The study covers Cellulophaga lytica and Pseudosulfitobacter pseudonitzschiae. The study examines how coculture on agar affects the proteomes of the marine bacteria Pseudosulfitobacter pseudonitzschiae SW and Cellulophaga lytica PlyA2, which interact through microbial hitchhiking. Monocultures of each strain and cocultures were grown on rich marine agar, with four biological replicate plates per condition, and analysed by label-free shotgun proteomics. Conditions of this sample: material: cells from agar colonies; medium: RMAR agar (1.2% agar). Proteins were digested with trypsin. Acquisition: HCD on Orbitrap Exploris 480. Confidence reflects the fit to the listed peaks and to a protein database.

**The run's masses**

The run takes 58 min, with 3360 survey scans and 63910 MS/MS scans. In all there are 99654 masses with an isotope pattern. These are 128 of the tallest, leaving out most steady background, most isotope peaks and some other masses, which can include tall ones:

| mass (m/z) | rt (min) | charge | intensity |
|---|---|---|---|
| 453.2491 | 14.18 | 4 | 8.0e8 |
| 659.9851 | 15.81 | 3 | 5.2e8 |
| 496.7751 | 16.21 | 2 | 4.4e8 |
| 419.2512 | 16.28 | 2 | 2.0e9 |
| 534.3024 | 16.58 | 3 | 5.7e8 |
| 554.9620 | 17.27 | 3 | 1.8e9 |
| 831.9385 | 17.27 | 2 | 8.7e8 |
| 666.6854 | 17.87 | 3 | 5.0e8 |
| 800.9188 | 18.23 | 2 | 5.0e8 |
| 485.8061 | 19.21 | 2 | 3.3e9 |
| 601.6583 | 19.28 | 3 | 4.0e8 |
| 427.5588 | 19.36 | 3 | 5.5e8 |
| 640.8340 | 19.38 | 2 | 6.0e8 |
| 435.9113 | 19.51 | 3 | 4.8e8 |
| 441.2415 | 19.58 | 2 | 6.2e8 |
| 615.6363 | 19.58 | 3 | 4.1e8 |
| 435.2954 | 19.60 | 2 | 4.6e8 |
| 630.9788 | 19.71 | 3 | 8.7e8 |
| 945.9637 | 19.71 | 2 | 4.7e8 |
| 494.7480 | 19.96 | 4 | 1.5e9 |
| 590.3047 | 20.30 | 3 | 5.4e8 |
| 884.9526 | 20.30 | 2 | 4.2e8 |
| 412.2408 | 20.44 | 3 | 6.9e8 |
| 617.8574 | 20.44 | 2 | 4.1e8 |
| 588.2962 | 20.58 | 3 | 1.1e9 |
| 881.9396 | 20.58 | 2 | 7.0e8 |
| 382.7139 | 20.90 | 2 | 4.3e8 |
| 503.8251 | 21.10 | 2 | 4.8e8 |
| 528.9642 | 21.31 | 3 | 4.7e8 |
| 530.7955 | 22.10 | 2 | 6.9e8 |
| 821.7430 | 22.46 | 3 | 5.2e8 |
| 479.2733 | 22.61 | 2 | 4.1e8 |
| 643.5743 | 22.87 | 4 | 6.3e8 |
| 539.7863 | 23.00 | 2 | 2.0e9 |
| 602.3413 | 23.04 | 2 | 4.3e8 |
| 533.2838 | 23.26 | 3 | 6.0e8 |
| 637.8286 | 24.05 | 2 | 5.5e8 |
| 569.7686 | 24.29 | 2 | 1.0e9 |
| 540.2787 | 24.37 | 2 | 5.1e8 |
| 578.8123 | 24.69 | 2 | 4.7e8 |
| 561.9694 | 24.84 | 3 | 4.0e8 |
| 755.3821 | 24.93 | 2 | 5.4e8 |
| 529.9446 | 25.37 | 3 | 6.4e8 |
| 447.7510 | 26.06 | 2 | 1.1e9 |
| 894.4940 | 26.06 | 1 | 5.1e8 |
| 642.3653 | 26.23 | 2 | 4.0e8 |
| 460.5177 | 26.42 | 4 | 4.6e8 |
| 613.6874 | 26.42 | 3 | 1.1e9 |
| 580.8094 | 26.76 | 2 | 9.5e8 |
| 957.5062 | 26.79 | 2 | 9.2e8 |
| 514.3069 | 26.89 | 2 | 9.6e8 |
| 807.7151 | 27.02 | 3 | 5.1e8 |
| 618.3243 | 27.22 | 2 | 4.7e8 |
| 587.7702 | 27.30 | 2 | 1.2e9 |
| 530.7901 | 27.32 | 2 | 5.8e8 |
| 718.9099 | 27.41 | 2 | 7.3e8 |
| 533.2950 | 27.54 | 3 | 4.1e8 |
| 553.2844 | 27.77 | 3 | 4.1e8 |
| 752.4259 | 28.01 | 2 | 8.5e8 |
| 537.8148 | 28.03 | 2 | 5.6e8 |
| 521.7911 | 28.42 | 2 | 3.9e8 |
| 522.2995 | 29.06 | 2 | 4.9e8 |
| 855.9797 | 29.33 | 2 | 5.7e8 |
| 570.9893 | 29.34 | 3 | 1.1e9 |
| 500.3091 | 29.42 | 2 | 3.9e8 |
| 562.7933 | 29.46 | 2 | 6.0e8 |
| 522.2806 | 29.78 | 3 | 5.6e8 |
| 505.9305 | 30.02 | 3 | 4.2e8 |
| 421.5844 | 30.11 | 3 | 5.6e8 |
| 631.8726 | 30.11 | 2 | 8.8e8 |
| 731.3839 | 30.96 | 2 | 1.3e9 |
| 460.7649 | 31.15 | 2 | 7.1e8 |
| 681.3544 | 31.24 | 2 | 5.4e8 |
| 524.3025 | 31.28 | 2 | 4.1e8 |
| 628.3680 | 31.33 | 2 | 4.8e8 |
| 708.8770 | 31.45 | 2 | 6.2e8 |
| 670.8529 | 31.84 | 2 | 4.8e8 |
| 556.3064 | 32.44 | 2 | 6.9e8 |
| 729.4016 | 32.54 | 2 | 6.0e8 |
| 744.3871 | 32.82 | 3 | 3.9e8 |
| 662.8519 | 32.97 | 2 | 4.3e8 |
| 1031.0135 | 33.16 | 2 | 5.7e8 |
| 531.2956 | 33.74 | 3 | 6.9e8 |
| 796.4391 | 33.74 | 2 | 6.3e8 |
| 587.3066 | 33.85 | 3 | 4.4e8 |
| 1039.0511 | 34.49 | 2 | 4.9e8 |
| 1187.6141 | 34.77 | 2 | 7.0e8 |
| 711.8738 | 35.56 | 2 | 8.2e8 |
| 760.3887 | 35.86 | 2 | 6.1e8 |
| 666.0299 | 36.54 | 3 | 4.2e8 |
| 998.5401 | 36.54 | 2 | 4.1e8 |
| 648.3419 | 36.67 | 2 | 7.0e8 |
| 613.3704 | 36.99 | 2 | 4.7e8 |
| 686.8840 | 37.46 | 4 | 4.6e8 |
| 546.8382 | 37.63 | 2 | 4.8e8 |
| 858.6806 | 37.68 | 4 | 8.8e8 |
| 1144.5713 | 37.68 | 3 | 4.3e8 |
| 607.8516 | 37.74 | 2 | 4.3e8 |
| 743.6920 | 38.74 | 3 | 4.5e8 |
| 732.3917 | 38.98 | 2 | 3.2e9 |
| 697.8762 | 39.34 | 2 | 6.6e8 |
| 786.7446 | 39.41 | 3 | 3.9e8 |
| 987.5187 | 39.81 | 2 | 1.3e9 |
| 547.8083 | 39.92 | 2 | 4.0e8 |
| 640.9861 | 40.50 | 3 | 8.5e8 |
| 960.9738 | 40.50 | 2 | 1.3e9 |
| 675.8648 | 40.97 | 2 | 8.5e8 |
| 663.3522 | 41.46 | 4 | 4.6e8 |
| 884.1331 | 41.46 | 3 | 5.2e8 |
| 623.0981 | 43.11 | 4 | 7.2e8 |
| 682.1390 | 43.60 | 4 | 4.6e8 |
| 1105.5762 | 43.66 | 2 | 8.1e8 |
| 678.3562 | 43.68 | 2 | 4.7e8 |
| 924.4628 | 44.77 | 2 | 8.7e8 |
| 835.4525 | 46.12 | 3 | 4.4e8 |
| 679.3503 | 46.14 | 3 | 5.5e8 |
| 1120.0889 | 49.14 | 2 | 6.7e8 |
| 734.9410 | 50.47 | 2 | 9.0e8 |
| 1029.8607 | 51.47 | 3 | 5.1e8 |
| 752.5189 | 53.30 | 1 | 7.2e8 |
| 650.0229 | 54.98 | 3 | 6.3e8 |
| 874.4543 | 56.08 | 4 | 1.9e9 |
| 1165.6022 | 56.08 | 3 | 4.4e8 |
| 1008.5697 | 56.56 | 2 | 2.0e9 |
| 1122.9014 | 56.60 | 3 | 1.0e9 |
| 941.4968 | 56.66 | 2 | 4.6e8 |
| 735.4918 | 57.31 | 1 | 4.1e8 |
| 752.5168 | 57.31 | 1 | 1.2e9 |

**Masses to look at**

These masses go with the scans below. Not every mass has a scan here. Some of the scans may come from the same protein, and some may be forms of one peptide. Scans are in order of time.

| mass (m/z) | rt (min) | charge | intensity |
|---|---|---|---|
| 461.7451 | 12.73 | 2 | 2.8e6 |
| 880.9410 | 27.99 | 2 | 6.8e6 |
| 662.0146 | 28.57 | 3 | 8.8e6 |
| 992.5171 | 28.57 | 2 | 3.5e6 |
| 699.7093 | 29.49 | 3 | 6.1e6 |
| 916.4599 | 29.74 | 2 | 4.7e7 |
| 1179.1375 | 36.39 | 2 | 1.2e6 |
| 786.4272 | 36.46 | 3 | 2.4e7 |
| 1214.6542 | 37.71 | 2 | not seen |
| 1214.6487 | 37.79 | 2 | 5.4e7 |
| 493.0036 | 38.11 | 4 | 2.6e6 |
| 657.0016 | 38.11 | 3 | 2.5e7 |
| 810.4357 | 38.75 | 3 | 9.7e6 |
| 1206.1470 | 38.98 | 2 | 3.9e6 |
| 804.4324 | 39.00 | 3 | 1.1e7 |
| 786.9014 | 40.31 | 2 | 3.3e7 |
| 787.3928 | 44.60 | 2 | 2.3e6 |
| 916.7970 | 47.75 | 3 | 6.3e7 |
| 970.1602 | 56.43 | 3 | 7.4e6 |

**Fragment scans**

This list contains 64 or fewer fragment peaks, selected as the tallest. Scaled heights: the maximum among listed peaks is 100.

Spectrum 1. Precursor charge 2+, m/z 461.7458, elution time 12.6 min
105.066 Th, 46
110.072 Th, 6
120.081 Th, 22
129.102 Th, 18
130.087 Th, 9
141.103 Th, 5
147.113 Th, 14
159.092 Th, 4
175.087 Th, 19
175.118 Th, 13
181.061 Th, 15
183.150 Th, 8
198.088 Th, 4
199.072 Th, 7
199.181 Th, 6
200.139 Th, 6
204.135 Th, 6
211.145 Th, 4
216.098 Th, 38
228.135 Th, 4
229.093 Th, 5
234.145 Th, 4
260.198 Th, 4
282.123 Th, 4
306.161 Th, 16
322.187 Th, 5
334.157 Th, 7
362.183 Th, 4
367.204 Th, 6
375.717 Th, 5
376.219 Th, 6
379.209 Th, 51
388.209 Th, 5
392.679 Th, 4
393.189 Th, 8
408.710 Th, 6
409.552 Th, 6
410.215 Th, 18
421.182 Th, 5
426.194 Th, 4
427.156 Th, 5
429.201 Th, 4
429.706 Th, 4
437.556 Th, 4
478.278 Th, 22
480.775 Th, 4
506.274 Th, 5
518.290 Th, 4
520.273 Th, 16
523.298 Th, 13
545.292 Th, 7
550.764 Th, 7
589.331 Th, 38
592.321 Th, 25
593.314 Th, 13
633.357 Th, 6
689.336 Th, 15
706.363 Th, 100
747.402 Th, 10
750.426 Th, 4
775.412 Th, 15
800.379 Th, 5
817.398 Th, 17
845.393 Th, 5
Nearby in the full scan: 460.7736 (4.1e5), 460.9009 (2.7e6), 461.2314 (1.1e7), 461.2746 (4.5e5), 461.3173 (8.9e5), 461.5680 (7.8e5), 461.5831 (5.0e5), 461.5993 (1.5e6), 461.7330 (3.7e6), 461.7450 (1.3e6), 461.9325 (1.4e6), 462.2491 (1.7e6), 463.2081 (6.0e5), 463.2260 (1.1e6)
Rank 1: FWAENKK, 0.65
Identified fragments: 589.331 = y5; 120.081 = immonium F; 129.102 = y1-H2O; 306.161 = a2; 775.412 = y6; 147.113 = y1; 130.087 = y1-NH3; 334.157 = b2; 388.209 = y6²⁺; 518.290 = y4; 159.092 = immonium W
Apparently also in the isolation window: KSGHIINIGSTAGK, 3+, precursor 461.60. Ions: 204.135 = y2; 376.219 = y4; 410.215 = b4; 520.273 = y6; 523.298 = b5; 633.357 = y7; 747.402 = y8; 750.426 = b7

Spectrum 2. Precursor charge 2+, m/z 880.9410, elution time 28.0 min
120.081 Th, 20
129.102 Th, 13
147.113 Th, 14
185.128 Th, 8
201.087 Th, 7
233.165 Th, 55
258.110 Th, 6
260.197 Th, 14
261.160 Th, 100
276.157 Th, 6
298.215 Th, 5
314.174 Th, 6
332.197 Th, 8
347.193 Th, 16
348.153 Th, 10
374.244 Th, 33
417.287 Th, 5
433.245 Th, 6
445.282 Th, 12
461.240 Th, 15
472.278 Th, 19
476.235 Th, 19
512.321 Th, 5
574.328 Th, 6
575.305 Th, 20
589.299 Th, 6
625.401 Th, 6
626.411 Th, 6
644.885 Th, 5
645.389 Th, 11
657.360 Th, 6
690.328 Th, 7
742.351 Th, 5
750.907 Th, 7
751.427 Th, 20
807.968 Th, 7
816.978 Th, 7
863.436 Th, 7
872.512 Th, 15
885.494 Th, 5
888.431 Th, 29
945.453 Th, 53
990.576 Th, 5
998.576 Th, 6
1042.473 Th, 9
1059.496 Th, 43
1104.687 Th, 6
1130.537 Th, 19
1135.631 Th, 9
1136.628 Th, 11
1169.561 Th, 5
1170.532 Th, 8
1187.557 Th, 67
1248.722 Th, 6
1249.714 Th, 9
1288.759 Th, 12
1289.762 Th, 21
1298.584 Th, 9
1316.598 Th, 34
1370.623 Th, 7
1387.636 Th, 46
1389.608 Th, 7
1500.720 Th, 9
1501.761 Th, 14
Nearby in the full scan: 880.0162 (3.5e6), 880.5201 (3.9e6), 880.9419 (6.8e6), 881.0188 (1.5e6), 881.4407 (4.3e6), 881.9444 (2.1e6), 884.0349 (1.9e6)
Rank 1: FLIAEGANGPTDVEAEK, 0.99
Identified fragments: 261.160 = b2; 1187.557 = y12; 233.165 = a2; 945.453 = y9; 1387.636 = y14; 1059.496 = y10; 1316.598 = y13; 374.244 = b3; 888.431 = y8; 575.305 = y5; 120.081 = immonium F; 1130.537 = y11; 476.235 = y4; 347.193 = y3; 147.113 = y1; 129.102 = y1-H2O; 445.282 = b4; 1500.720 = y15; 1042.473 = y10-NH3; 1298.584 = y13-H2O; 1170.532 = y12-NH3; 185.128 = internal-IA; 201.087 = internal-AE; 690.328 = y6; 314.174 = internal-IAE; 258.110 = internal-AEG; 574.328 = b5; 276.157 = y2; 298.215 = internal-LIA; 742.351 = y15-NH3²⁺; 417.287 = a4

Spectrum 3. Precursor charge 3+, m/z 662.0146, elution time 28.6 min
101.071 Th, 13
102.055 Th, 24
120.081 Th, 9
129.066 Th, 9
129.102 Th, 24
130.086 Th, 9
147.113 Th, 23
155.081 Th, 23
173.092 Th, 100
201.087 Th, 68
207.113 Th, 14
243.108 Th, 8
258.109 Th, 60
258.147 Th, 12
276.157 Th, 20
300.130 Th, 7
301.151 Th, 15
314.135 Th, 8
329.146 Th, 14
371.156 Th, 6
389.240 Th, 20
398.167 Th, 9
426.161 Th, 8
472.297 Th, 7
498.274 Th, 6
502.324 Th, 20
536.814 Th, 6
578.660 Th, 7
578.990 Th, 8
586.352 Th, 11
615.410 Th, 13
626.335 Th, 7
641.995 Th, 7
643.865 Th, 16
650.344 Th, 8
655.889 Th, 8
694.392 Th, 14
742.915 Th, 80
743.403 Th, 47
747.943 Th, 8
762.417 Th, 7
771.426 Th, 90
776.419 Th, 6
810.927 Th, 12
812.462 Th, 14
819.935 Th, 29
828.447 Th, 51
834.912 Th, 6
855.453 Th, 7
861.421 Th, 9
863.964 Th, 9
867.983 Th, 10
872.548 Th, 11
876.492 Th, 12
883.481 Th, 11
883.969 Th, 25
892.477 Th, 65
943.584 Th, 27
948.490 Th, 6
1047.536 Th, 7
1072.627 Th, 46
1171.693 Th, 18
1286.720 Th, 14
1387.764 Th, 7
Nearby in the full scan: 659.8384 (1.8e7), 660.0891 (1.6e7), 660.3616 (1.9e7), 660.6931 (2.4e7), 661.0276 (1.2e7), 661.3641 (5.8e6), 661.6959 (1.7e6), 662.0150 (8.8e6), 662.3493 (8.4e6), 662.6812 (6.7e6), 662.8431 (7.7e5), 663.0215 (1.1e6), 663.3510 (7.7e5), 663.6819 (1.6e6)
Rank 1: AEGANGPTDVEAEKILLEK, 0.99
Identified fragments: 173.092 = a2; 771.426 = y14²⁺; 742.915 = y13²⁺; 201.087 = b2; 892.477 = y17²⁺; 258.109 = b3; 828.447 = y15²⁺; 1072.627 = y9; 819.935 = y15-NH3²⁺; 943.584 = y8; 883.969 = y17-NH3²⁺; 102.055 = immonium E; 129.102 = y1-H2O; 147.113 = y1; 155.081 = internal-GP; 276.157 = y2; 389.240 = y3; 502.324 = y4; 1171.693 = y10; 643.865 = y11²⁺; 301.151 = a4; 1286.720 = y11; 329.146 = b4; 694.392 = y12²⁺; 615.410 = y5; 101.071 = internal-GA-CO; 258.147 = y2-H2O; 586.352 = y10²⁺; 872.548 = y7; 130.086 = y1-NH3; 863.964 = y16²⁺; 129.066 = internal-GA; 243.108 = internal-GAN; 314.135 = internal-PTD; 426.161 = b5-NH3; 762.417 = y14-H2O²⁺; 1387.764 = y12; 300.130 = internal-GANG; 472.297 = y8²⁺; 855.453 = y16-NH3²⁺; 371.156 = internal-GPTD; 536.814 = y9²⁺; 948.490 = y18-NH3²⁺

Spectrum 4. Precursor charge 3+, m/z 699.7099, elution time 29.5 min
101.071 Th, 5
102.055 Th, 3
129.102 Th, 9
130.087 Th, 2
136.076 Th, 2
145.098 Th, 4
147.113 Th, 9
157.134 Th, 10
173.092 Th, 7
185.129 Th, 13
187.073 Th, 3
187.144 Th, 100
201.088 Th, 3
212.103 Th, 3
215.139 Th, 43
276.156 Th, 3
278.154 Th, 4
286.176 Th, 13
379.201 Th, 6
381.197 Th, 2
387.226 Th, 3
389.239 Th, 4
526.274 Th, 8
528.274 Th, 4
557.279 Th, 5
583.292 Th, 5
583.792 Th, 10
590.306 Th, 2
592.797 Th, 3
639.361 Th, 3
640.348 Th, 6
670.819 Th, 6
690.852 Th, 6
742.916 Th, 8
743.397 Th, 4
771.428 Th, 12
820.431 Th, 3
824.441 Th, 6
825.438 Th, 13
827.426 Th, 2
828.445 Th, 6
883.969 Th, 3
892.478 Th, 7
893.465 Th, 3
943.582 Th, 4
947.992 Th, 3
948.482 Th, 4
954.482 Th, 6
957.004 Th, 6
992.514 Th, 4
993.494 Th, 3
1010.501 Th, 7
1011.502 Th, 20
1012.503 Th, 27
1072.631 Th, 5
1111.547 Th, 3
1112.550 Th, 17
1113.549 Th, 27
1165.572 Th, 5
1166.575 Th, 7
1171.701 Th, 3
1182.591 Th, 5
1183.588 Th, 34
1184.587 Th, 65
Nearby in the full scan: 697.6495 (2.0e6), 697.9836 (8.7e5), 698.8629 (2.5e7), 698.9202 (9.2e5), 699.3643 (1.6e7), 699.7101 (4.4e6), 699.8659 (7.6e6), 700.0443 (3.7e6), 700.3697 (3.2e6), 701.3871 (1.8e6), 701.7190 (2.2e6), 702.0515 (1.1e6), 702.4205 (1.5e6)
Against scan 3, the neutral mass is about 113.09 Da heavier. Recurring here: that scan's y3, y8, y9, y10, y13²⁺, y14²⁺, y15²⁺ and y17²⁺.
Rank 1: IAEGANGPTDVEAEKILLEK, 0.99
Identified fragments: 286.176 = a3; 185.129 = b2; 771.428 = y14²⁺; 157.134 = a2; 129.102 = y1-H2O; 147.113 = y1; 742.916 = y13²⁺; 892.478 = y17²⁺; 828.445 = y15²⁺; 957.004 = y18²⁺; 1072.631 = y9; 948.482 = y18-NH3²⁺; 389.239 = y3; 992.514 = y19²⁺; 943.582 = y8; 1171.701 = y10; 102.055 = immonium E; 276.156 = y2; 947.992 = y18-H2O²⁺; 883.969 = y17-NH3²⁺; 130.087 = y1-NH3

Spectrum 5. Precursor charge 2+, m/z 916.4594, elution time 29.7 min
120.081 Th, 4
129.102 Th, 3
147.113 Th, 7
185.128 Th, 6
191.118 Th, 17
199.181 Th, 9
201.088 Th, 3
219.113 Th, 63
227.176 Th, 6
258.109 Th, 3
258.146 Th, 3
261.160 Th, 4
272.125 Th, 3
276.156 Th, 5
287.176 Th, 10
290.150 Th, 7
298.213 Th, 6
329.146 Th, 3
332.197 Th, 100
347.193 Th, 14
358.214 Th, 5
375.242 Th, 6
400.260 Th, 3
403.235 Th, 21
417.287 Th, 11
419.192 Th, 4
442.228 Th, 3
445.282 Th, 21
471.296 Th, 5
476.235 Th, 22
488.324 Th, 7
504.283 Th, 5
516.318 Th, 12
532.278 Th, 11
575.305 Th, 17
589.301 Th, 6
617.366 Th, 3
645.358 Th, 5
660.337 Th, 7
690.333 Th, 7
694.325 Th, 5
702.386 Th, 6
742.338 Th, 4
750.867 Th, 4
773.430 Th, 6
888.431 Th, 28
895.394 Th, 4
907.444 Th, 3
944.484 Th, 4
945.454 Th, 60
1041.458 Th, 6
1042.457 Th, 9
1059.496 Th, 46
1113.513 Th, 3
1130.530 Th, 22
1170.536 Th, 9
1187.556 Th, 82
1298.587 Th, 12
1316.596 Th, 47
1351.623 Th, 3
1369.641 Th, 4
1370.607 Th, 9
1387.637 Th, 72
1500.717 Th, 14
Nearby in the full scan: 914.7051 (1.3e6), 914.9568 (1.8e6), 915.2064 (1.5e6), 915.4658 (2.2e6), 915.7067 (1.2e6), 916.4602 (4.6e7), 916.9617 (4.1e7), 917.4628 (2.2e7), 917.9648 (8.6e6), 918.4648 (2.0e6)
Compared with scan 2, the neutral mass is about 71.04 Da heavier. Shared peaks include that scan's y8, y9, y10, y11, y12, y13, y14 and y15. Shifted by that mass: scan 2's b2 to 332.197 (b3 here), b3 to 445.282 (b4 here), b4 to 516.318 (b5 here), b5 to 645.358 (b6 here).
Rank 1: AFLIAEGANGPTDVEAEK, 0.99
Identified fragments: 332.197 = b3; 1187.556 = y12; 1387.637 = y14; 219.113 = b2; 945.454 = y9; 1316.596 = y13; 1059.496 = y10; 888.431 = y8; 1130.530 = y11; 476.235 = y4; 445.282 = b4; 575.305 = y5; 191.118 = a2; 347.193 = y3; 1500.717 = y15; 516.318 = b5; 1298.587 = y13-H2O; 417.287 = a4; 1170.536 = y12-NH3; 199.181 = internal-LI-CO; 1370.607 = y14-NH3; 690.333 = y6; 147.113 = y1; 488.324 = a5; 702.386 = b7; 185.128 = internal-IA; 227.176 = internal-LI; 298.213 = internal-LIA; 645.358 = b6; 276.156 = y2; 694.325 = y14²⁺; 944.484 = b10; 120.081 = immonium F; 750.867 = y15²⁺; 261.160 = internal-FL; 329.146 = internal-AEGA; 258.146 = y2-H2O; 201.088 = internal-AE; 617.366 = a6; 258.109 = internal-AEG; 129.102 = y1-H2O; 1113.513 = y11-NH3

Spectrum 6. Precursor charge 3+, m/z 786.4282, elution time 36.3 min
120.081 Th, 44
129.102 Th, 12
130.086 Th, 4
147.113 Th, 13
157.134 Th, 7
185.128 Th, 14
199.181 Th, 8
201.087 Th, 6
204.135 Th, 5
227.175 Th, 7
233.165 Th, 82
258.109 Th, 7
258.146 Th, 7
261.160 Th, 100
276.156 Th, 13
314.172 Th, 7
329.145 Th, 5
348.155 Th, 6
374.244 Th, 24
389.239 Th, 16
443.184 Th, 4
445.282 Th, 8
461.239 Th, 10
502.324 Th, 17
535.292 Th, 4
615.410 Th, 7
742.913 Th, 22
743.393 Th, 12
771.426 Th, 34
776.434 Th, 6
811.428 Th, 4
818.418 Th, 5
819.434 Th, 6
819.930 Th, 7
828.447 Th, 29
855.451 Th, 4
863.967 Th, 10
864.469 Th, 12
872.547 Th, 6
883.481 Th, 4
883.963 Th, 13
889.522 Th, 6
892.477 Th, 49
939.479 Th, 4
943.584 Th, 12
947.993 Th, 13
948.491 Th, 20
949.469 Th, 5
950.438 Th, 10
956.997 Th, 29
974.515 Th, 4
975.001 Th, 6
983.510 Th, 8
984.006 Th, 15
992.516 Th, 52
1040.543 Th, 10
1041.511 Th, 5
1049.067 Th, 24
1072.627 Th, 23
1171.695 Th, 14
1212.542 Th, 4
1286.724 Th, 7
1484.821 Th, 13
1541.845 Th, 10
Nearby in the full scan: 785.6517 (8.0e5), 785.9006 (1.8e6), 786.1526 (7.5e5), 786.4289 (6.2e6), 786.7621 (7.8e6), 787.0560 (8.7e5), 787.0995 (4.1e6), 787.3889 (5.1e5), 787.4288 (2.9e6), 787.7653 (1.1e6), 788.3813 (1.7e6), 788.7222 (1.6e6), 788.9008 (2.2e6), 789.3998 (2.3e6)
Relative to scan 4, the neutral mass is about 260.15 Da heavier. The peaks in common include that scan's y9, y10, y13²⁺, y14²⁺, y15²⁺, y17²⁺, y18²⁺ and y19²⁺. Shifted by that mass: that scan's b2 to 445.282 (b4 here).
Rank 1: FLIAEGANGPTDVEAEKILLEK, 0.99
Identified fragments: 261.160 = b2; 233.165 = a2; 992.516 = y19²⁺; 892.477 = y17²⁺; 120.081 = immonium F; 771.426 = y14²⁺; 956.997 = y18²⁺; 828.447 = y15²⁺; 374.244 = b3; 1049.067 = y20²⁺; 1072.627 = y9; 742.913 = y13²⁺; 948.491 = y18-NH3²⁺; 502.324 = y4; 389.239 = y3; 984.006 = y19-NH3²⁺; 185.128 = internal-IA; 1171.695 = y10; 883.963 = y17-NH3²⁺; 947.993 = y18-H2O²⁺; 147.113 = y1; 1484.821 = y13; 276.156 = y2; 129.102 = y1-H2O; 864.469 = y16²⁺ M+1; 943.584 = y8; 1541.845 = y14; 1040.543 = y20-NH3²⁺; 863.967 = y16²⁺; 445.282 = b4; 983.510 = y19-H2O²⁺; 199.181 = internal-LI-CO; 819.930 = y15-NH3²⁺; 258.109 = internal-AEG; 1286.724 = y11; 258.146 = y2-H2O; 615.410 = y5; 227.175 = internal-LI; 157.134 = internal-IA-CO; 314.172 = internal-IAE; 872.547 = y7; 201.087 = internal-AE; 329.145 = internal-AEGA; 130.086 = y1-NH3

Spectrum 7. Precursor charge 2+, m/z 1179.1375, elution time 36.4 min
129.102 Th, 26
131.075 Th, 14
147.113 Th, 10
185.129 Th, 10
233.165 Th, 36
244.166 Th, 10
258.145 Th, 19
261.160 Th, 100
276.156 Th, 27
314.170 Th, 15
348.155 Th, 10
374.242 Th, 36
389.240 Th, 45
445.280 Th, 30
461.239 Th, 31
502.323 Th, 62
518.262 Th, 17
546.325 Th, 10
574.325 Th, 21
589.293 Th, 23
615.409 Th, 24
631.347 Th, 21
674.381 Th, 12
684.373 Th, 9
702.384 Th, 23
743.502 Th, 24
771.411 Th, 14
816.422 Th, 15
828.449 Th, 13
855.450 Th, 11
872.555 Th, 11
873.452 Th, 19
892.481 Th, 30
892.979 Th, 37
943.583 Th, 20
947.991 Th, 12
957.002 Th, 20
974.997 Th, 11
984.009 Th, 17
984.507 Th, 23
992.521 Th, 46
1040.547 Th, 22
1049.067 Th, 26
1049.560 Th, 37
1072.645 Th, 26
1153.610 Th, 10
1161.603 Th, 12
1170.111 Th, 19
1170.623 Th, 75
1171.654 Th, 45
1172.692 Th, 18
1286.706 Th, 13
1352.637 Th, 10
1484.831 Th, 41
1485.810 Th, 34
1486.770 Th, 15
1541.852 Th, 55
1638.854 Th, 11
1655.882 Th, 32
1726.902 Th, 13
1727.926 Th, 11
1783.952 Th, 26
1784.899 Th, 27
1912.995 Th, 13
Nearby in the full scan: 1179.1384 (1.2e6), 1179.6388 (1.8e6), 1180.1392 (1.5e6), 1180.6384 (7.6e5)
The same neutral mass as scan 6, in a different charge state and at about the same time. Shared peaks include scan 6's y13, y14, y14²⁺, y15²⁺, y17²⁺, y18²⁺, y19²⁺ and y20²⁺.
Rank 1: FLIAEGANGPTDVEAEKILLEK, 0.99
Identified fragments: 261.160 = b2; 1170.623 = precursor-NH3²⁺; 502.323 = y4; 1541.852 = y14; 992.521 = y19²⁺; 389.240 = y3; 1484.831 = y13; 892.979 = y17²⁺ M+1; 1049.560 = y20²⁺ M+1; 233.165 = a2; 374.242 = b3; 1655.882 = y15; 445.280 = b4; 892.481 = y17²⁺; 276.156 = y2; 1072.645 = y9; 129.102 = y1-H2O; 1049.067 = y20²⁺; 1783.952 = y17; 615.409 = y5; 743.502 = y6; 984.507 = y19-NH3²⁺ M+1; 702.384 = b7; 1040.547 = y20-NH3²⁺; 631.347 = b6; 574.325 = b5; 943.583 = y8; 957.002 = y18²⁺; 873.452 = b9; 258.145 = y2-H2O; 1170.111 = precursor-H2O²⁺; 984.009 = y19-NH3²⁺; 816.422 = b8; 314.170 = internal-IAE; 771.411 = y14²⁺; 828.449 = y15²⁺; 1726.902 = y16; 1912.995 = y18; 1286.706 = y11; 947.991 = y18-H2O²⁺; 855.450 = b9-H2O; 1638.854 = y15-NH3; 872.555 = y7; 185.129 = internal-IA; 147.113 = y1; 684.373 = b7-H2O

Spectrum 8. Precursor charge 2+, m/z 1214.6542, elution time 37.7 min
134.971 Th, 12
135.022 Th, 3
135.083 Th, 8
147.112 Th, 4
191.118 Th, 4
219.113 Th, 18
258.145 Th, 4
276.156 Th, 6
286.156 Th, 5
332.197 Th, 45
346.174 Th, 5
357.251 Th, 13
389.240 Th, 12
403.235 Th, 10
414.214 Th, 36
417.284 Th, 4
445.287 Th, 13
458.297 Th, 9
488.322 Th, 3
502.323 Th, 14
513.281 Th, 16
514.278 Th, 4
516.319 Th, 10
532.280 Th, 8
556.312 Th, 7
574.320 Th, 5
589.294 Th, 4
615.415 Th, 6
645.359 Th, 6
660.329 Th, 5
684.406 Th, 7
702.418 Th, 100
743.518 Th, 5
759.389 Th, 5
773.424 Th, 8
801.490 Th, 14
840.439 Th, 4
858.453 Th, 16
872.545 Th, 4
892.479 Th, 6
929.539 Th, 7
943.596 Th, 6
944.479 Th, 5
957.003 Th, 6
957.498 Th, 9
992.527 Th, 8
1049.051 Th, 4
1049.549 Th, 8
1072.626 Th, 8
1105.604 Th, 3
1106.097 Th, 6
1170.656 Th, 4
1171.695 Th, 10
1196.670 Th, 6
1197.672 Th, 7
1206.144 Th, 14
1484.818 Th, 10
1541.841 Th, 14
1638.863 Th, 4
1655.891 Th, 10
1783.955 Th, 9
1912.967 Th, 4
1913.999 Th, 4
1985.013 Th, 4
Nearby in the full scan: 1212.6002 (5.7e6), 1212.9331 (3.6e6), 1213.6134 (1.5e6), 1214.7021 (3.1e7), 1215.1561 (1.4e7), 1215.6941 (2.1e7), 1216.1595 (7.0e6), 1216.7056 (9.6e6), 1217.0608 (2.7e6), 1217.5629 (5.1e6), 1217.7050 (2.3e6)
Against scan 6, the neutral mass is about 71.03 Da heavier. The peaks in common include that scan's y9, y10, y13, y14, y17²⁺, y18²⁺, y19²⁺ and y20²⁺. Shifted by that mass: that scan's b2 to 332.197 (b3 here), b3 to 445.287 (b4 here), b4 to 516.319 (b5 here).
Rank 1: AFLIAEGANGPTDVEAEKILLEK, 0.99
Identified fragments: 332.197 = b3; 219.113 = b2; 1541.841 = y14; 502.323 = y4; 1206.144 = precursor-NH3²⁺; 445.287 = b4; 389.240 = y3; 1655.891 = y15; 516.319 = b5; 1171.695 = y10; 1484.818 = y13; 957.498 = y18²⁺ M+1; 1783.955 = y17; 773.424 = b8; 1049.549 = y20²⁺ M+1; 1072.626 = y9; 992.527 = y19²⁺; 943.596 = y8; 276.156 = y2; 645.359 = b6; 1106.097 = y21²⁺ M+1; 957.003 = y18²⁺; 892.479 = y17²⁺; 615.415 = y5; 944.479 = b10; 1912.967 = y18; 872.545 = y7; 1049.051 = y20²⁺; 417.284 = a4; 191.118 = a2; 258.145 = y2-H2O; 1638.863 = y15-NH3; 147.112 = y1; 488.322 = a5; 1105.604 = y21²⁺

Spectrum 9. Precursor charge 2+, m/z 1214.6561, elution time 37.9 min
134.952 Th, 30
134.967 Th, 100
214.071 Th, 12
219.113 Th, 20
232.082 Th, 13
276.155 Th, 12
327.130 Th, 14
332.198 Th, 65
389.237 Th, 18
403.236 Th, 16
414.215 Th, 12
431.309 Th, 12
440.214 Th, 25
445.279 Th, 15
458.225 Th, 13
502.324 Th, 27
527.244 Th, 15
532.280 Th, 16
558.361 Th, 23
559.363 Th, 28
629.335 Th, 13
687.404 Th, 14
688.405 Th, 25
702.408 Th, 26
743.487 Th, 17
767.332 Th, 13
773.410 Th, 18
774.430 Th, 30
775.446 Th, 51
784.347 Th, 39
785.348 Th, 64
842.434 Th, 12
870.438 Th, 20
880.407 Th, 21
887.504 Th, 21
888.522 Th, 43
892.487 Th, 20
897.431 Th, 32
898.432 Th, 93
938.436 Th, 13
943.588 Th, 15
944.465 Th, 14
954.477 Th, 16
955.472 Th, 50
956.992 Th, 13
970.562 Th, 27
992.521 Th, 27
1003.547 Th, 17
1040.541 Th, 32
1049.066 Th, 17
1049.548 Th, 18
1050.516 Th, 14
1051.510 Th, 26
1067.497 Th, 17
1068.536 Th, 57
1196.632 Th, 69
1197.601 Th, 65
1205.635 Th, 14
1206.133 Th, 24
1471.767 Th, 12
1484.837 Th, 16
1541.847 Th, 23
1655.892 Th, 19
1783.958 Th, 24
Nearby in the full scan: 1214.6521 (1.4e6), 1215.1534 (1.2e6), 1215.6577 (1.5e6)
The same precursor as scan 8 and at about the same time. The peaks in common include scan 8's y13, y14, y15, y17, y17²⁺, y18²⁺, y19²⁺ and y20²⁺.
Rank 1: AFLIAEGANGPTDVEAEKILLEK, 0.99
Identified fragments: 898.432 = b18-H2O²⁺; 332.198 = b3; 955.472 = b19-NH3²⁺; 1040.541 = y20-NH3²⁺; 992.521 = y19²⁺; 502.324 = y4; 1206.133 = precursor-NH3²⁺; 1783.958 = y17; 1541.847 = y14; 892.487 = y17²⁺; 870.438 = b9-NH3; 219.113 = b2; 1655.892 = y15; 773.410 = b8; 389.237 = y3; 1049.066 = y20²⁺; 1484.837 = y13; 445.279 = b4; 943.588 = y8; 944.465 = b10; 1205.635 = precursor-H2O²⁺; 956.992 = y18²⁺; 458.225 = internal-EAEK; 276.155 = y2

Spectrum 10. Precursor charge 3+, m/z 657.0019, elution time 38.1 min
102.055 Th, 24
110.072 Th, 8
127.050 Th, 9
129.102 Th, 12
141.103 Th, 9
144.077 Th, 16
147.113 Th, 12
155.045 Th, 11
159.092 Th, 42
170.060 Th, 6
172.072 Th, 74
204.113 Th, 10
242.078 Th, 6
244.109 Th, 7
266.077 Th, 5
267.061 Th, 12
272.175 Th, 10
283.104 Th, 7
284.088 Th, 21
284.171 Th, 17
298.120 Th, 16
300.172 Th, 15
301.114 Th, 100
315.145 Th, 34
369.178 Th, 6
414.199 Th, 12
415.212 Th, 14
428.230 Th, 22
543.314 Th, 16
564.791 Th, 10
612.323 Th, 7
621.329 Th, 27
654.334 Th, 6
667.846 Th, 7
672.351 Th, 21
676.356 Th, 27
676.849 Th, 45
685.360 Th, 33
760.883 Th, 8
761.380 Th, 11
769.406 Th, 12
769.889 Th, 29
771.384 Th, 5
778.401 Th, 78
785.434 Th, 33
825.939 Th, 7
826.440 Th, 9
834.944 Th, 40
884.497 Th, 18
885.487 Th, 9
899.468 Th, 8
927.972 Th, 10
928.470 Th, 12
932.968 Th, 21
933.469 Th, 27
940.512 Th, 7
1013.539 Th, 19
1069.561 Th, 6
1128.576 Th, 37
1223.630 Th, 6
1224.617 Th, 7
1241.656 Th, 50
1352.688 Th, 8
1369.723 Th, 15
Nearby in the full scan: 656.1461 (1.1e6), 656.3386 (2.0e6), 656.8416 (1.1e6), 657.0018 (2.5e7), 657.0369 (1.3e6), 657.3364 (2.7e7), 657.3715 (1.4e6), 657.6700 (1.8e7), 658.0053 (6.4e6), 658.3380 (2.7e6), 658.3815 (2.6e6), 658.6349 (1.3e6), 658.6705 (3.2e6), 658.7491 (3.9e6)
Rank 1: NGEIWQLDEVLEKMHK, 0.99
Identified fragments: 301.114 = b3; 778.401 = y12²⁺; 172.072 = b2; 1241.656 = y10; 676.849 = y11-NH3²⁺; 159.092 = immonium W; 834.944 = y13²⁺; 1128.576 = y9; 315.145 = internal-WQ; 685.360 = y11²⁺; 785.434 = y6; 769.889 = y12-NH3²⁺; 621.329 = y10²⁺; 676.356 = y11-H2O²⁺; 102.055 = immonium E; 428.230 = internal-IWQ; 284.088 = b3-NH3; 672.351 = y5; 1013.539 = y8; 884.497 = y7; 284.171 = y2; 144.077 = a2; 543.314 = y4; 300.172 = internal-IW; 1369.723 = y11; 415.212 = y3; 928.470 = y15²⁺ M+1; 129.102 = y1-H2O; 147.113 = y1; 414.199 = b4; 155.045 = b2-NH3; 272.175 = internal-IW-CO; 564.791 = y9²⁺; 927.972 = y15²⁺; 826.440 = y13-NH3²⁺; 1352.688 = y11-NH3; 899.468 = y14²⁺; 110.072 = immonium H; 283.104 = b3-H2O; 825.939 = y13-H2O²⁺; 1224.617 = y10-NH3; 612.323 = y10-H2O²⁺; 654.334 = y5-H2O

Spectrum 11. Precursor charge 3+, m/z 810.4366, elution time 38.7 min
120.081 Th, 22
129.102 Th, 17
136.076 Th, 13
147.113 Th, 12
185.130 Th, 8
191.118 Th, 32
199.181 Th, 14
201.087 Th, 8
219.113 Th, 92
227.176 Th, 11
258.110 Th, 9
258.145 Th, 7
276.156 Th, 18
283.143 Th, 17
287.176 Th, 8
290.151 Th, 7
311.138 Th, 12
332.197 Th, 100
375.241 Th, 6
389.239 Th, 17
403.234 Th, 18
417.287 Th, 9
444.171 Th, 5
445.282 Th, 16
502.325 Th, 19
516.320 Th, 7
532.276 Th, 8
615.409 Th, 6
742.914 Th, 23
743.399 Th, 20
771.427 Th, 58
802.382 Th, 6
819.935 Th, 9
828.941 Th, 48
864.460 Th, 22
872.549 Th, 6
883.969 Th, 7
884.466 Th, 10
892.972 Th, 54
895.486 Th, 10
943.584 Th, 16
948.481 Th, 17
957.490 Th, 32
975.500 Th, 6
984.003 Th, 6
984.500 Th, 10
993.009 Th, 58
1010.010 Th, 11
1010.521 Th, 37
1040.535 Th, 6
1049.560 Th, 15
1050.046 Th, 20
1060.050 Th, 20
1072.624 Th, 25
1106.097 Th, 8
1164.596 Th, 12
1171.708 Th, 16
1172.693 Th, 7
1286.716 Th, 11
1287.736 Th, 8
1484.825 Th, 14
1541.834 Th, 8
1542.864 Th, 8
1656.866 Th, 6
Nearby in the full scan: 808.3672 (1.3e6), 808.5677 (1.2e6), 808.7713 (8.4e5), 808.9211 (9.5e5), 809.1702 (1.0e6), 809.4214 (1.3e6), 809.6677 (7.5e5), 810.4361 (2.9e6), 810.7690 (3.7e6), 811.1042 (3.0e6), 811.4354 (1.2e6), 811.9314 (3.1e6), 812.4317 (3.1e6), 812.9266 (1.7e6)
Relative to scan 9, the neutral mass is about 0.99 Da heavier. The peaks in common include that scan's b3, b4, y2, y3, y4, y8, y13 and y14. Shifted by that mass, divided by the ion's charge: that scan's y15 to 1656.866, y17²⁺ to 892.972, y18²⁺ to 957.490, y19²⁺ to 993.009, y20²⁺ to 1049.560.
Rank 1: AFLIAEGAN(deam)GPTDVEAEKILLEK, 0.99
Identified fragments: 332.197 = b3; 219.113 = b2; 993.009 = y19²⁺; 771.427 = y14²⁺; 892.972 = y17²⁺; 828.941 = y15²⁺; 191.118 = a2; 957.490 = y18²⁺; 1072.624 = y9; 742.914 = y13²⁺; 120.081 = immonium F; 864.460 = y16²⁺; 502.325 = y4; 276.156 = y2; 389.239 = y3; 948.481 = y18-H2O²⁺; 129.102 = y1-H2O; 445.282 = b4; 943.584 = y8; 1171.708 = y10; 1049.560 = y20²⁺; 199.181 = internal-LI-CO; 1484.825 = y13; 147.113 = y1; 227.176 = internal-LI; 1286.716 = y11; 884.466 = y17-H2O²⁺ M+1; 984.500 = y19-NH3²⁺; 258.110 = internal-AEG; 417.287 = a4; 819.935 = y15-H2O²⁺; 1541.834 = y14; 201.087 = internal-AE; 185.130 = internal-IA; 1106.097 = y21²⁺; 516.320 = b5; 258.145 = y2-H2O; 883.969 = y17-H2O²⁺; 615.409 = y5; 984.003 = y19-H2O²⁺; 1656.866 = y15; 872.549 = y7

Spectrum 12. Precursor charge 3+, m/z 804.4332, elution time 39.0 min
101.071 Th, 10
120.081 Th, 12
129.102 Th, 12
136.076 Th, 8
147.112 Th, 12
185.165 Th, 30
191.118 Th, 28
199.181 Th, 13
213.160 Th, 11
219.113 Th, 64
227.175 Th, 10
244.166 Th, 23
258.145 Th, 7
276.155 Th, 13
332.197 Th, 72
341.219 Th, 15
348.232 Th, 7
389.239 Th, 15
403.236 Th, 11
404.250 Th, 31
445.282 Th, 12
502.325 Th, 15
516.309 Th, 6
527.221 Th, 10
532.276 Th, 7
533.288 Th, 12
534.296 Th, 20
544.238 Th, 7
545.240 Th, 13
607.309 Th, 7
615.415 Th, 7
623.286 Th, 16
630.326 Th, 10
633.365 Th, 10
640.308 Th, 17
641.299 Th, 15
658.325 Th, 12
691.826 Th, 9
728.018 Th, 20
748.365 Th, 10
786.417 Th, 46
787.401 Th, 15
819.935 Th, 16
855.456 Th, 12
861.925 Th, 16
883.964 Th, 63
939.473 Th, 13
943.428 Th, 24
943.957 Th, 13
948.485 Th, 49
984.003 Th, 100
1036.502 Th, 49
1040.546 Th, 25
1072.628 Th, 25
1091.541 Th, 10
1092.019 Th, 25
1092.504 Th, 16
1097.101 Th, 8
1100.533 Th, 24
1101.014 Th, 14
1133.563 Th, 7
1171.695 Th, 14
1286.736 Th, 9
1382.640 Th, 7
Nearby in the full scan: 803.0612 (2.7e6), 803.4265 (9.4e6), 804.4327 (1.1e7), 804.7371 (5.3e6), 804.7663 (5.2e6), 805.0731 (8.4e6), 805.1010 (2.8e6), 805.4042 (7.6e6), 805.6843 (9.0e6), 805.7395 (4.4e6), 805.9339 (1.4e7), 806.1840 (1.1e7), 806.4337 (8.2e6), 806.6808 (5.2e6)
Relative to scan 8, the neutral mass is about 17.02 Da lighter. Shared peaks include that scan's b4, y1, y2, y3, y4, y5, y9 and y10. Shifted by that mass, divided by the ion's charge: that scan's y17²⁺ to 883.964, y18²⁺ to 948.485, y19²⁺ to 984.003, y20²⁺ to 1040.546.
Rank 1: AFLIAEGAN(-nh3)GPTDVEAEKILLEK, 0.70
Identified fragments: 984.003 = y19²⁺; 332.197 = b3; 219.113 = b2; 883.964 = y17²⁺; 948.485 = y18²⁺; 191.118 = a2; 1040.546 = y20²⁺; 1072.628 = y9; 819.935 = y15²⁺; 502.325 = y4; 389.239 = y3; 1171.695 = y10; 939.473 = y18-H2O²⁺; 276.155 = y2; 199.181 = internal-LI-CO; 147.112 = y1; 445.282 = b4; 129.102 = y1-H2O; 120.081 = immonium F; 855.456 = y16²⁺; 227.175 = internal-LI; 615.415 = y5; 258.145 = y2-H2O

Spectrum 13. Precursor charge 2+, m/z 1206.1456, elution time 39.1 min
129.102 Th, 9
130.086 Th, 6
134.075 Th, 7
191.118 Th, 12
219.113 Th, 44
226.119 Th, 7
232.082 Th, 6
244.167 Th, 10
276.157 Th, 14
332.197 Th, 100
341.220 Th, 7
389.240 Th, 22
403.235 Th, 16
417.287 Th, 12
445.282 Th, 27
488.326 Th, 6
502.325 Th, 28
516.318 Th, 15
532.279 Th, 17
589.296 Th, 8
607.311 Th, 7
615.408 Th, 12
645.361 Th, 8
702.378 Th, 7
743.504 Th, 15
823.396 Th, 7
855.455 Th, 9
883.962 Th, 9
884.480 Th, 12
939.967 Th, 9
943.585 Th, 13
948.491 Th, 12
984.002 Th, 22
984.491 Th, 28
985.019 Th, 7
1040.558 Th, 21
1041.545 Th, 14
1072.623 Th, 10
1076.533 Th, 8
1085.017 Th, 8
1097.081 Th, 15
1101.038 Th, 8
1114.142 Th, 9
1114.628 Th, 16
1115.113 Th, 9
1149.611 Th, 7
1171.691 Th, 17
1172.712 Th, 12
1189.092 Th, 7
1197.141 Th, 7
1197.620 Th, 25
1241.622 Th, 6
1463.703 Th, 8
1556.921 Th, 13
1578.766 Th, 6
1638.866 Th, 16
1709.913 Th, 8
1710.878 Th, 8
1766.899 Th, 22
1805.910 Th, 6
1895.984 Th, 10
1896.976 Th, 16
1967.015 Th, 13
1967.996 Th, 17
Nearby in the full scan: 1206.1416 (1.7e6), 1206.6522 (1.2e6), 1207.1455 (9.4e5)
Relative to scan 8, the neutral mass is about 17.02 Da lighter. Shared peaks include that scan's b6, y2, y3, y4, y5, y8, y9 and y10. Shifted by that mass, divided by the ion's charge: that scan's y15 to 1638.866, y17²⁺ to 883.962, y18 to 1895.984, y18²⁺ to 948.491, y19²⁺ to 984.002.
Rank 1: AFLIAEGAN(-nh3)GPTDVEAEKILLEK, 0.70
Identified fragments: 332.197 = b3; 219.113 = b2; 502.325 = y4; 445.282 = b4; 1197.620 = precursor-NH3²⁺; 1766.899 = y17; 984.002 = y19²⁺; 389.240 = y3; 1040.558 = y20²⁺; 1171.691 = y10; 1896.976 = y18 M+1; 1638.866 = y15; 1097.081 = y21²⁺; 516.318 = b5; 743.504 = y6; 276.157 = y2; 1967.015 = y19; 943.585 = y8; 191.118 = a2; 615.408 = y5; 948.491 = y18²⁺; 417.287 = a4; 1072.623 = y9; 1895.984 = y18; 129.102 = y1-H2O; 939.967 = y18-NH3²⁺; 883.962 = y17²⁺; 855.455 = y16²⁺; 645.361 = b6; 1709.913 = y16; 702.378 = b7; 1197.141 = precursor-H2O²⁺; 130.086 = y1-NH3; 488.326 = a5

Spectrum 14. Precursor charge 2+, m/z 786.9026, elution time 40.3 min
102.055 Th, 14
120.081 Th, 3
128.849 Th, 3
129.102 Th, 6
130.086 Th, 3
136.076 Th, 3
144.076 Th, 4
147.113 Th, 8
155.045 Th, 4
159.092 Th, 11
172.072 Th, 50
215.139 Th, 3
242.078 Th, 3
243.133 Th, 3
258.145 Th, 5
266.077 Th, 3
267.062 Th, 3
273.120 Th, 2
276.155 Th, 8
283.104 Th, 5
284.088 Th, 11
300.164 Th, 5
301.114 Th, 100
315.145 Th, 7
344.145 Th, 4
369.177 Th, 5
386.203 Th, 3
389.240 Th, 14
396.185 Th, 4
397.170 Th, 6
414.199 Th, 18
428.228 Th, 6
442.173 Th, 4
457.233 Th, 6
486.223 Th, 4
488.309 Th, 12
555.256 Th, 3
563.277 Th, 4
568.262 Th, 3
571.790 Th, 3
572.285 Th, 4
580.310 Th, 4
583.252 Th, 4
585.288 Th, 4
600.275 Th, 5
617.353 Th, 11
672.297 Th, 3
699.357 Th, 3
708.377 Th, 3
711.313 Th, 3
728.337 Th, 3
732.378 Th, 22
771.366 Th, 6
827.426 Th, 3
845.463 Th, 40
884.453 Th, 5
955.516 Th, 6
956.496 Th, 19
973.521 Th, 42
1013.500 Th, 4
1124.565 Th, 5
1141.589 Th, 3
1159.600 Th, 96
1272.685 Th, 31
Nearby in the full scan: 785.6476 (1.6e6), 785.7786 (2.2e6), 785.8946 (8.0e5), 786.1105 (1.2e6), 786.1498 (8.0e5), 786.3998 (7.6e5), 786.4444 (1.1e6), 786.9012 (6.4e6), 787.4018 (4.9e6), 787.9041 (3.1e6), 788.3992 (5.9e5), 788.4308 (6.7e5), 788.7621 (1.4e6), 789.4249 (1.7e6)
Relative to scan 10, this peptide measures about 396.19 Da lighter. Shared peaks include scan 10's b2, b3, b4 and y1. Moved by the same mass: that scan's y5 to 276.155 (y2 here), y6 to 389.240 (y3 here), y7 to 488.309 (y4 here), y8 to 617.353 (y5 here), y9 to 732.378 (y6 here).
Rank 1: NGEIWQLDEVLEK, 0.99
Identified fragments: 301.114 = b3; 1159.600 = y9; 172.072 = b2; 973.521 = y8; 845.463 = y7; 1272.685 = y10; 732.378 = y6; 956.496 = y8-NH3; 414.199 = b4; 102.055 = immonium E; 389.240 = y3; 488.309 = y4; 617.353 = y5; 159.092 = immonium W; 284.088 = b3-NH3; 147.113 = y1; 276.155 = y2; 315.145 = internal-WQ; 955.516 = y8-H2O; 457.233 = internal-LDEV; 428.228 = internal-IWQ; 129.102 = y1-H2O; 397.170 = b4-NH3; 258.145 = y2-H2O; 283.104 = b3-H2O; 600.275 = b5; 155.045 = b2-NH3; 144.076 = a2; 583.252 = b5-NH3; 580.310 = y9²⁺; 344.145 = internal-DEV; 486.223 = internal-QLDE; 396.185 = b4-H2O; 572.285 = a5; 728.337 = b6; 711.313 = b6-NH3; 243.133 = internal-EI; 571.790 = y9-NH3²⁺; 130.086 = y1-NH3; 215.139 = internal-EI-CO; 1141.589 = y9-H2O; 386.203 = a4; 273.120 = a3

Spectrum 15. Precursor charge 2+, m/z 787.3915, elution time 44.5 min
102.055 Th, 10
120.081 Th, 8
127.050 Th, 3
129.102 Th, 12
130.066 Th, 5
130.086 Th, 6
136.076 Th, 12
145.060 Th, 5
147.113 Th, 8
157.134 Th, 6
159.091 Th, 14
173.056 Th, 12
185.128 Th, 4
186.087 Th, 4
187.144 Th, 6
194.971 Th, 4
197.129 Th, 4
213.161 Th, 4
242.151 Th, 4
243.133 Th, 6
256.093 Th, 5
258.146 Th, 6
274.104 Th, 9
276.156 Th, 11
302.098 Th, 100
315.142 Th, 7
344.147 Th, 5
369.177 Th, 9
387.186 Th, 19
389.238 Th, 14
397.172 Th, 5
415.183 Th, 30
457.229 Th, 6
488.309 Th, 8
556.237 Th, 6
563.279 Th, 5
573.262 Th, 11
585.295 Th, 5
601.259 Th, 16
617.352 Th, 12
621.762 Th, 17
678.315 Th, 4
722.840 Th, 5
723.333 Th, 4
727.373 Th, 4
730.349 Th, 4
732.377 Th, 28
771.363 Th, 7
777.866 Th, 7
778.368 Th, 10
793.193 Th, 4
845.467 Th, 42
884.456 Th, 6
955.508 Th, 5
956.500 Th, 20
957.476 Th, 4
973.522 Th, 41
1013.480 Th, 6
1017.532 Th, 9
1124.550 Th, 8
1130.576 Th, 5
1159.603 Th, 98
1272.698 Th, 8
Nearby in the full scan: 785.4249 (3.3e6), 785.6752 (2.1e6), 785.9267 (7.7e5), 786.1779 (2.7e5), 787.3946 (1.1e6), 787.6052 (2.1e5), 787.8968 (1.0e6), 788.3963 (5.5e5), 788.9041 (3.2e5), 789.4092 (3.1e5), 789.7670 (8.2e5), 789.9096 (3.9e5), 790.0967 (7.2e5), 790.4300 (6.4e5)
Relative to scan 14, this peptide measures about 0.98 Da heavier. Recurring here: scan 14's y3, y4, y5, y6, y7, y8, y9 and y10. Moved by the same mass: that scan's b2 to 173.056, b3 to 302.098, b4 to 415.183, b5 to 601.259.
Rank 1: N(deam)GEIWQLDEVLEK, 0.99
Identified fragments: 302.098 = b3; 1159.603 = y9; 845.467 = y7; 973.522 = y8; 415.183 = b4; 732.377 = y6; 956.500 = y8-NH3; 387.186 = a4; 601.259 = b5; 159.091 = immonium W; 389.238 = y3; 617.352 = y5; 173.056 = b2; 129.102 = y1-H2O; 276.156 = y2; 102.055 = immonium E; 274.104 = a3; 488.309 = y4; 1272.698 = y10; 147.113 = y1; 243.133 = internal-EI; 130.086 = y1-NH3; 258.146 = y2-H2O; 457.229 = internal-LDEV; 344.147 = internal-DEV; 955.508 = y8-H2O; 397.172 = b4-H2O; 145.060 = a2; 242.151 = internal-QL; 213.161 = internal-VL

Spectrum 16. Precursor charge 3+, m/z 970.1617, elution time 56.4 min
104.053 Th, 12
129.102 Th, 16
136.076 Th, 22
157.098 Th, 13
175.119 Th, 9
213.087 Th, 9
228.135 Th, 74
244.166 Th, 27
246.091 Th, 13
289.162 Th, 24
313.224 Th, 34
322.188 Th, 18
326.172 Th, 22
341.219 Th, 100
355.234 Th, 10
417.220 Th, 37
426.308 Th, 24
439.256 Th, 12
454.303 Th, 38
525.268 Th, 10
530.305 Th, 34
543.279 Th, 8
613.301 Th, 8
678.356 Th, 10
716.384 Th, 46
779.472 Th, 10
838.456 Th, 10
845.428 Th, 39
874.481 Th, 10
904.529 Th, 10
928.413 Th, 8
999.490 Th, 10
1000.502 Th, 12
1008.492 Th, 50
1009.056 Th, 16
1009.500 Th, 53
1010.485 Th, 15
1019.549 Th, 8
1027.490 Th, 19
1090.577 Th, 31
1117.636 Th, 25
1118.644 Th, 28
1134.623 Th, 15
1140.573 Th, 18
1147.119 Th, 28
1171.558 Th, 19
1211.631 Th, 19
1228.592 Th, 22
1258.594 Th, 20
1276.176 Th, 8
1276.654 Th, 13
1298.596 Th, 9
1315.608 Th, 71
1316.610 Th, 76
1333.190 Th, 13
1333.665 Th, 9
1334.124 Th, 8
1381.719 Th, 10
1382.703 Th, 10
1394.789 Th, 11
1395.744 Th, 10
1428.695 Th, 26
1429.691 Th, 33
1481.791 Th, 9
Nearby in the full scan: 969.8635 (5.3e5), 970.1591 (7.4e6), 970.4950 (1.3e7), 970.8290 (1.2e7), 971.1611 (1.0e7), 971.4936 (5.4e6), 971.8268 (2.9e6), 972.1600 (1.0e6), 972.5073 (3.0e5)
Rank 1: GVAIIPDILC[+71.0371]NSGGVIGSYYEWLQNR, 0.90
Identified fragments: 341.219 = b4; 1316.610 = y10 M+1; 228.135 = b3; 1315.608 = y10; 1009.500 = y7 M+1; 1008.492 = y7; 716.384 = y5; 845.428 = y6; 454.303 = b5; 417.220 = y3; 313.224 = a4; 530.305 = y4; 1429.691 = y11 M+1; 1428.695 = y11; 426.308 = a5; 289.162 = y2; 136.076 = immonium Y; 326.172 = internal-IPD; 1258.594 = y9; 1171.558 = y8; 129.102 = a2; 157.098 = b2; 439.256 = internal-IIPD; 779.472 = b8; 1381.719 = b14; 175.119 = y1; 213.087 = internal-PD; 613.301 = internal-PDILC[+71.0371]

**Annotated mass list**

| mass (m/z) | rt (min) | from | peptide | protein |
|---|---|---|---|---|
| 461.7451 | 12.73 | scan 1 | FWAENKK (uncertain) | Glutamate dehydrogenase (F0RFP1), if the peptide is right |
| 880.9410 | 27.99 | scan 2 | FLIAEGANGPTDVEAEK | Glutamate dehydrogenase (F0RFP1) |
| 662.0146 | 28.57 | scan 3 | AEGANGPTDVEAEKILLEK | Glutamate dehydrogenase (F0RFP1) |
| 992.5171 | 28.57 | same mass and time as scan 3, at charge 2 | AEGANGPTDVEAEKILLEK | Glutamate dehydrogenase (F0RFP1) |
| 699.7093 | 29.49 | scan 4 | IAEGANGPTDVEAEKILLEK | Glutamate dehydrogenase (F0RFP1) |
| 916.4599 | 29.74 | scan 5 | AFLIAEGANGPTDVEAEK | Glutamate dehydrogenase (F0RFP1) |
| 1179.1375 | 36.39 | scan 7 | FLIAEGANGPTDVEAEKILLEK | Glutamate dehydrogenase (F0RFP1) |
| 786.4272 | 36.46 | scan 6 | FLIAEGANGPTDVEAEKILLEK | Glutamate dehydrogenase (F0RFP1) |
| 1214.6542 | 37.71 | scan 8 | AFLIAEGANGPTDVEAEKILLEK | Glutamate dehydrogenase (F0RFP1) |
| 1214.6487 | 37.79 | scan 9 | AFLIAEGANGPTDVEAEKILLEK | Glutamate dehydrogenase (F0RFP1) |
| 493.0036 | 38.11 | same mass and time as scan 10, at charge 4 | NGEIWQLDEVLEKMHK | Glutamate dehydrogenase (F0RFP1) |
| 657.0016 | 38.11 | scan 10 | NGEIWQLDEVLEKMHK | Glutamate dehydrogenase (F0RFP1) |
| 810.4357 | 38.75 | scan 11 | AFLIAEGAN(deam)GPTDVEAEKILLEK | Glutamate dehydrogenase (F0RFP1) |
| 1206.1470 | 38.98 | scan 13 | AFLIAEGAN(-nh3)GPTDVEAEKILLEK (uncertain) | Glutamate dehydrogenase (F0RFP1), if the peptide is right |
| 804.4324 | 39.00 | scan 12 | AFLIAEGAN(-nh3)GPTDVEAEKILLEK (uncertain) | Glutamate dehydrogenase (F0RFP1), if the peptide is right |
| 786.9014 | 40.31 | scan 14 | NGEIWQLDEVLEK | Glutamate dehydrogenase (F0RFP1) |
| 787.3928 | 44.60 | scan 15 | N(deam)GEIWQLDEVLEK | Glutamate dehydrogenase (F0RFP1) |
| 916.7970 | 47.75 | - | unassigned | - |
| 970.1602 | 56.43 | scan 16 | GVAIIPDILC[+71.0371]NSGGVIGSYYEWLQNR | Glutamate dehydrogenase (F0RFP1) |

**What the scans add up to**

- Scans 2, 3, 4, 5, 6, 7, 8, 9, 10, 11, 14, 15 and 16: 9 peptides of Glutamate dehydrogenase (Celly_1161, F0RFP1). These scans cover residues 320-384 of its 427 residues. Scans 1, 12 and 13 may belong here too.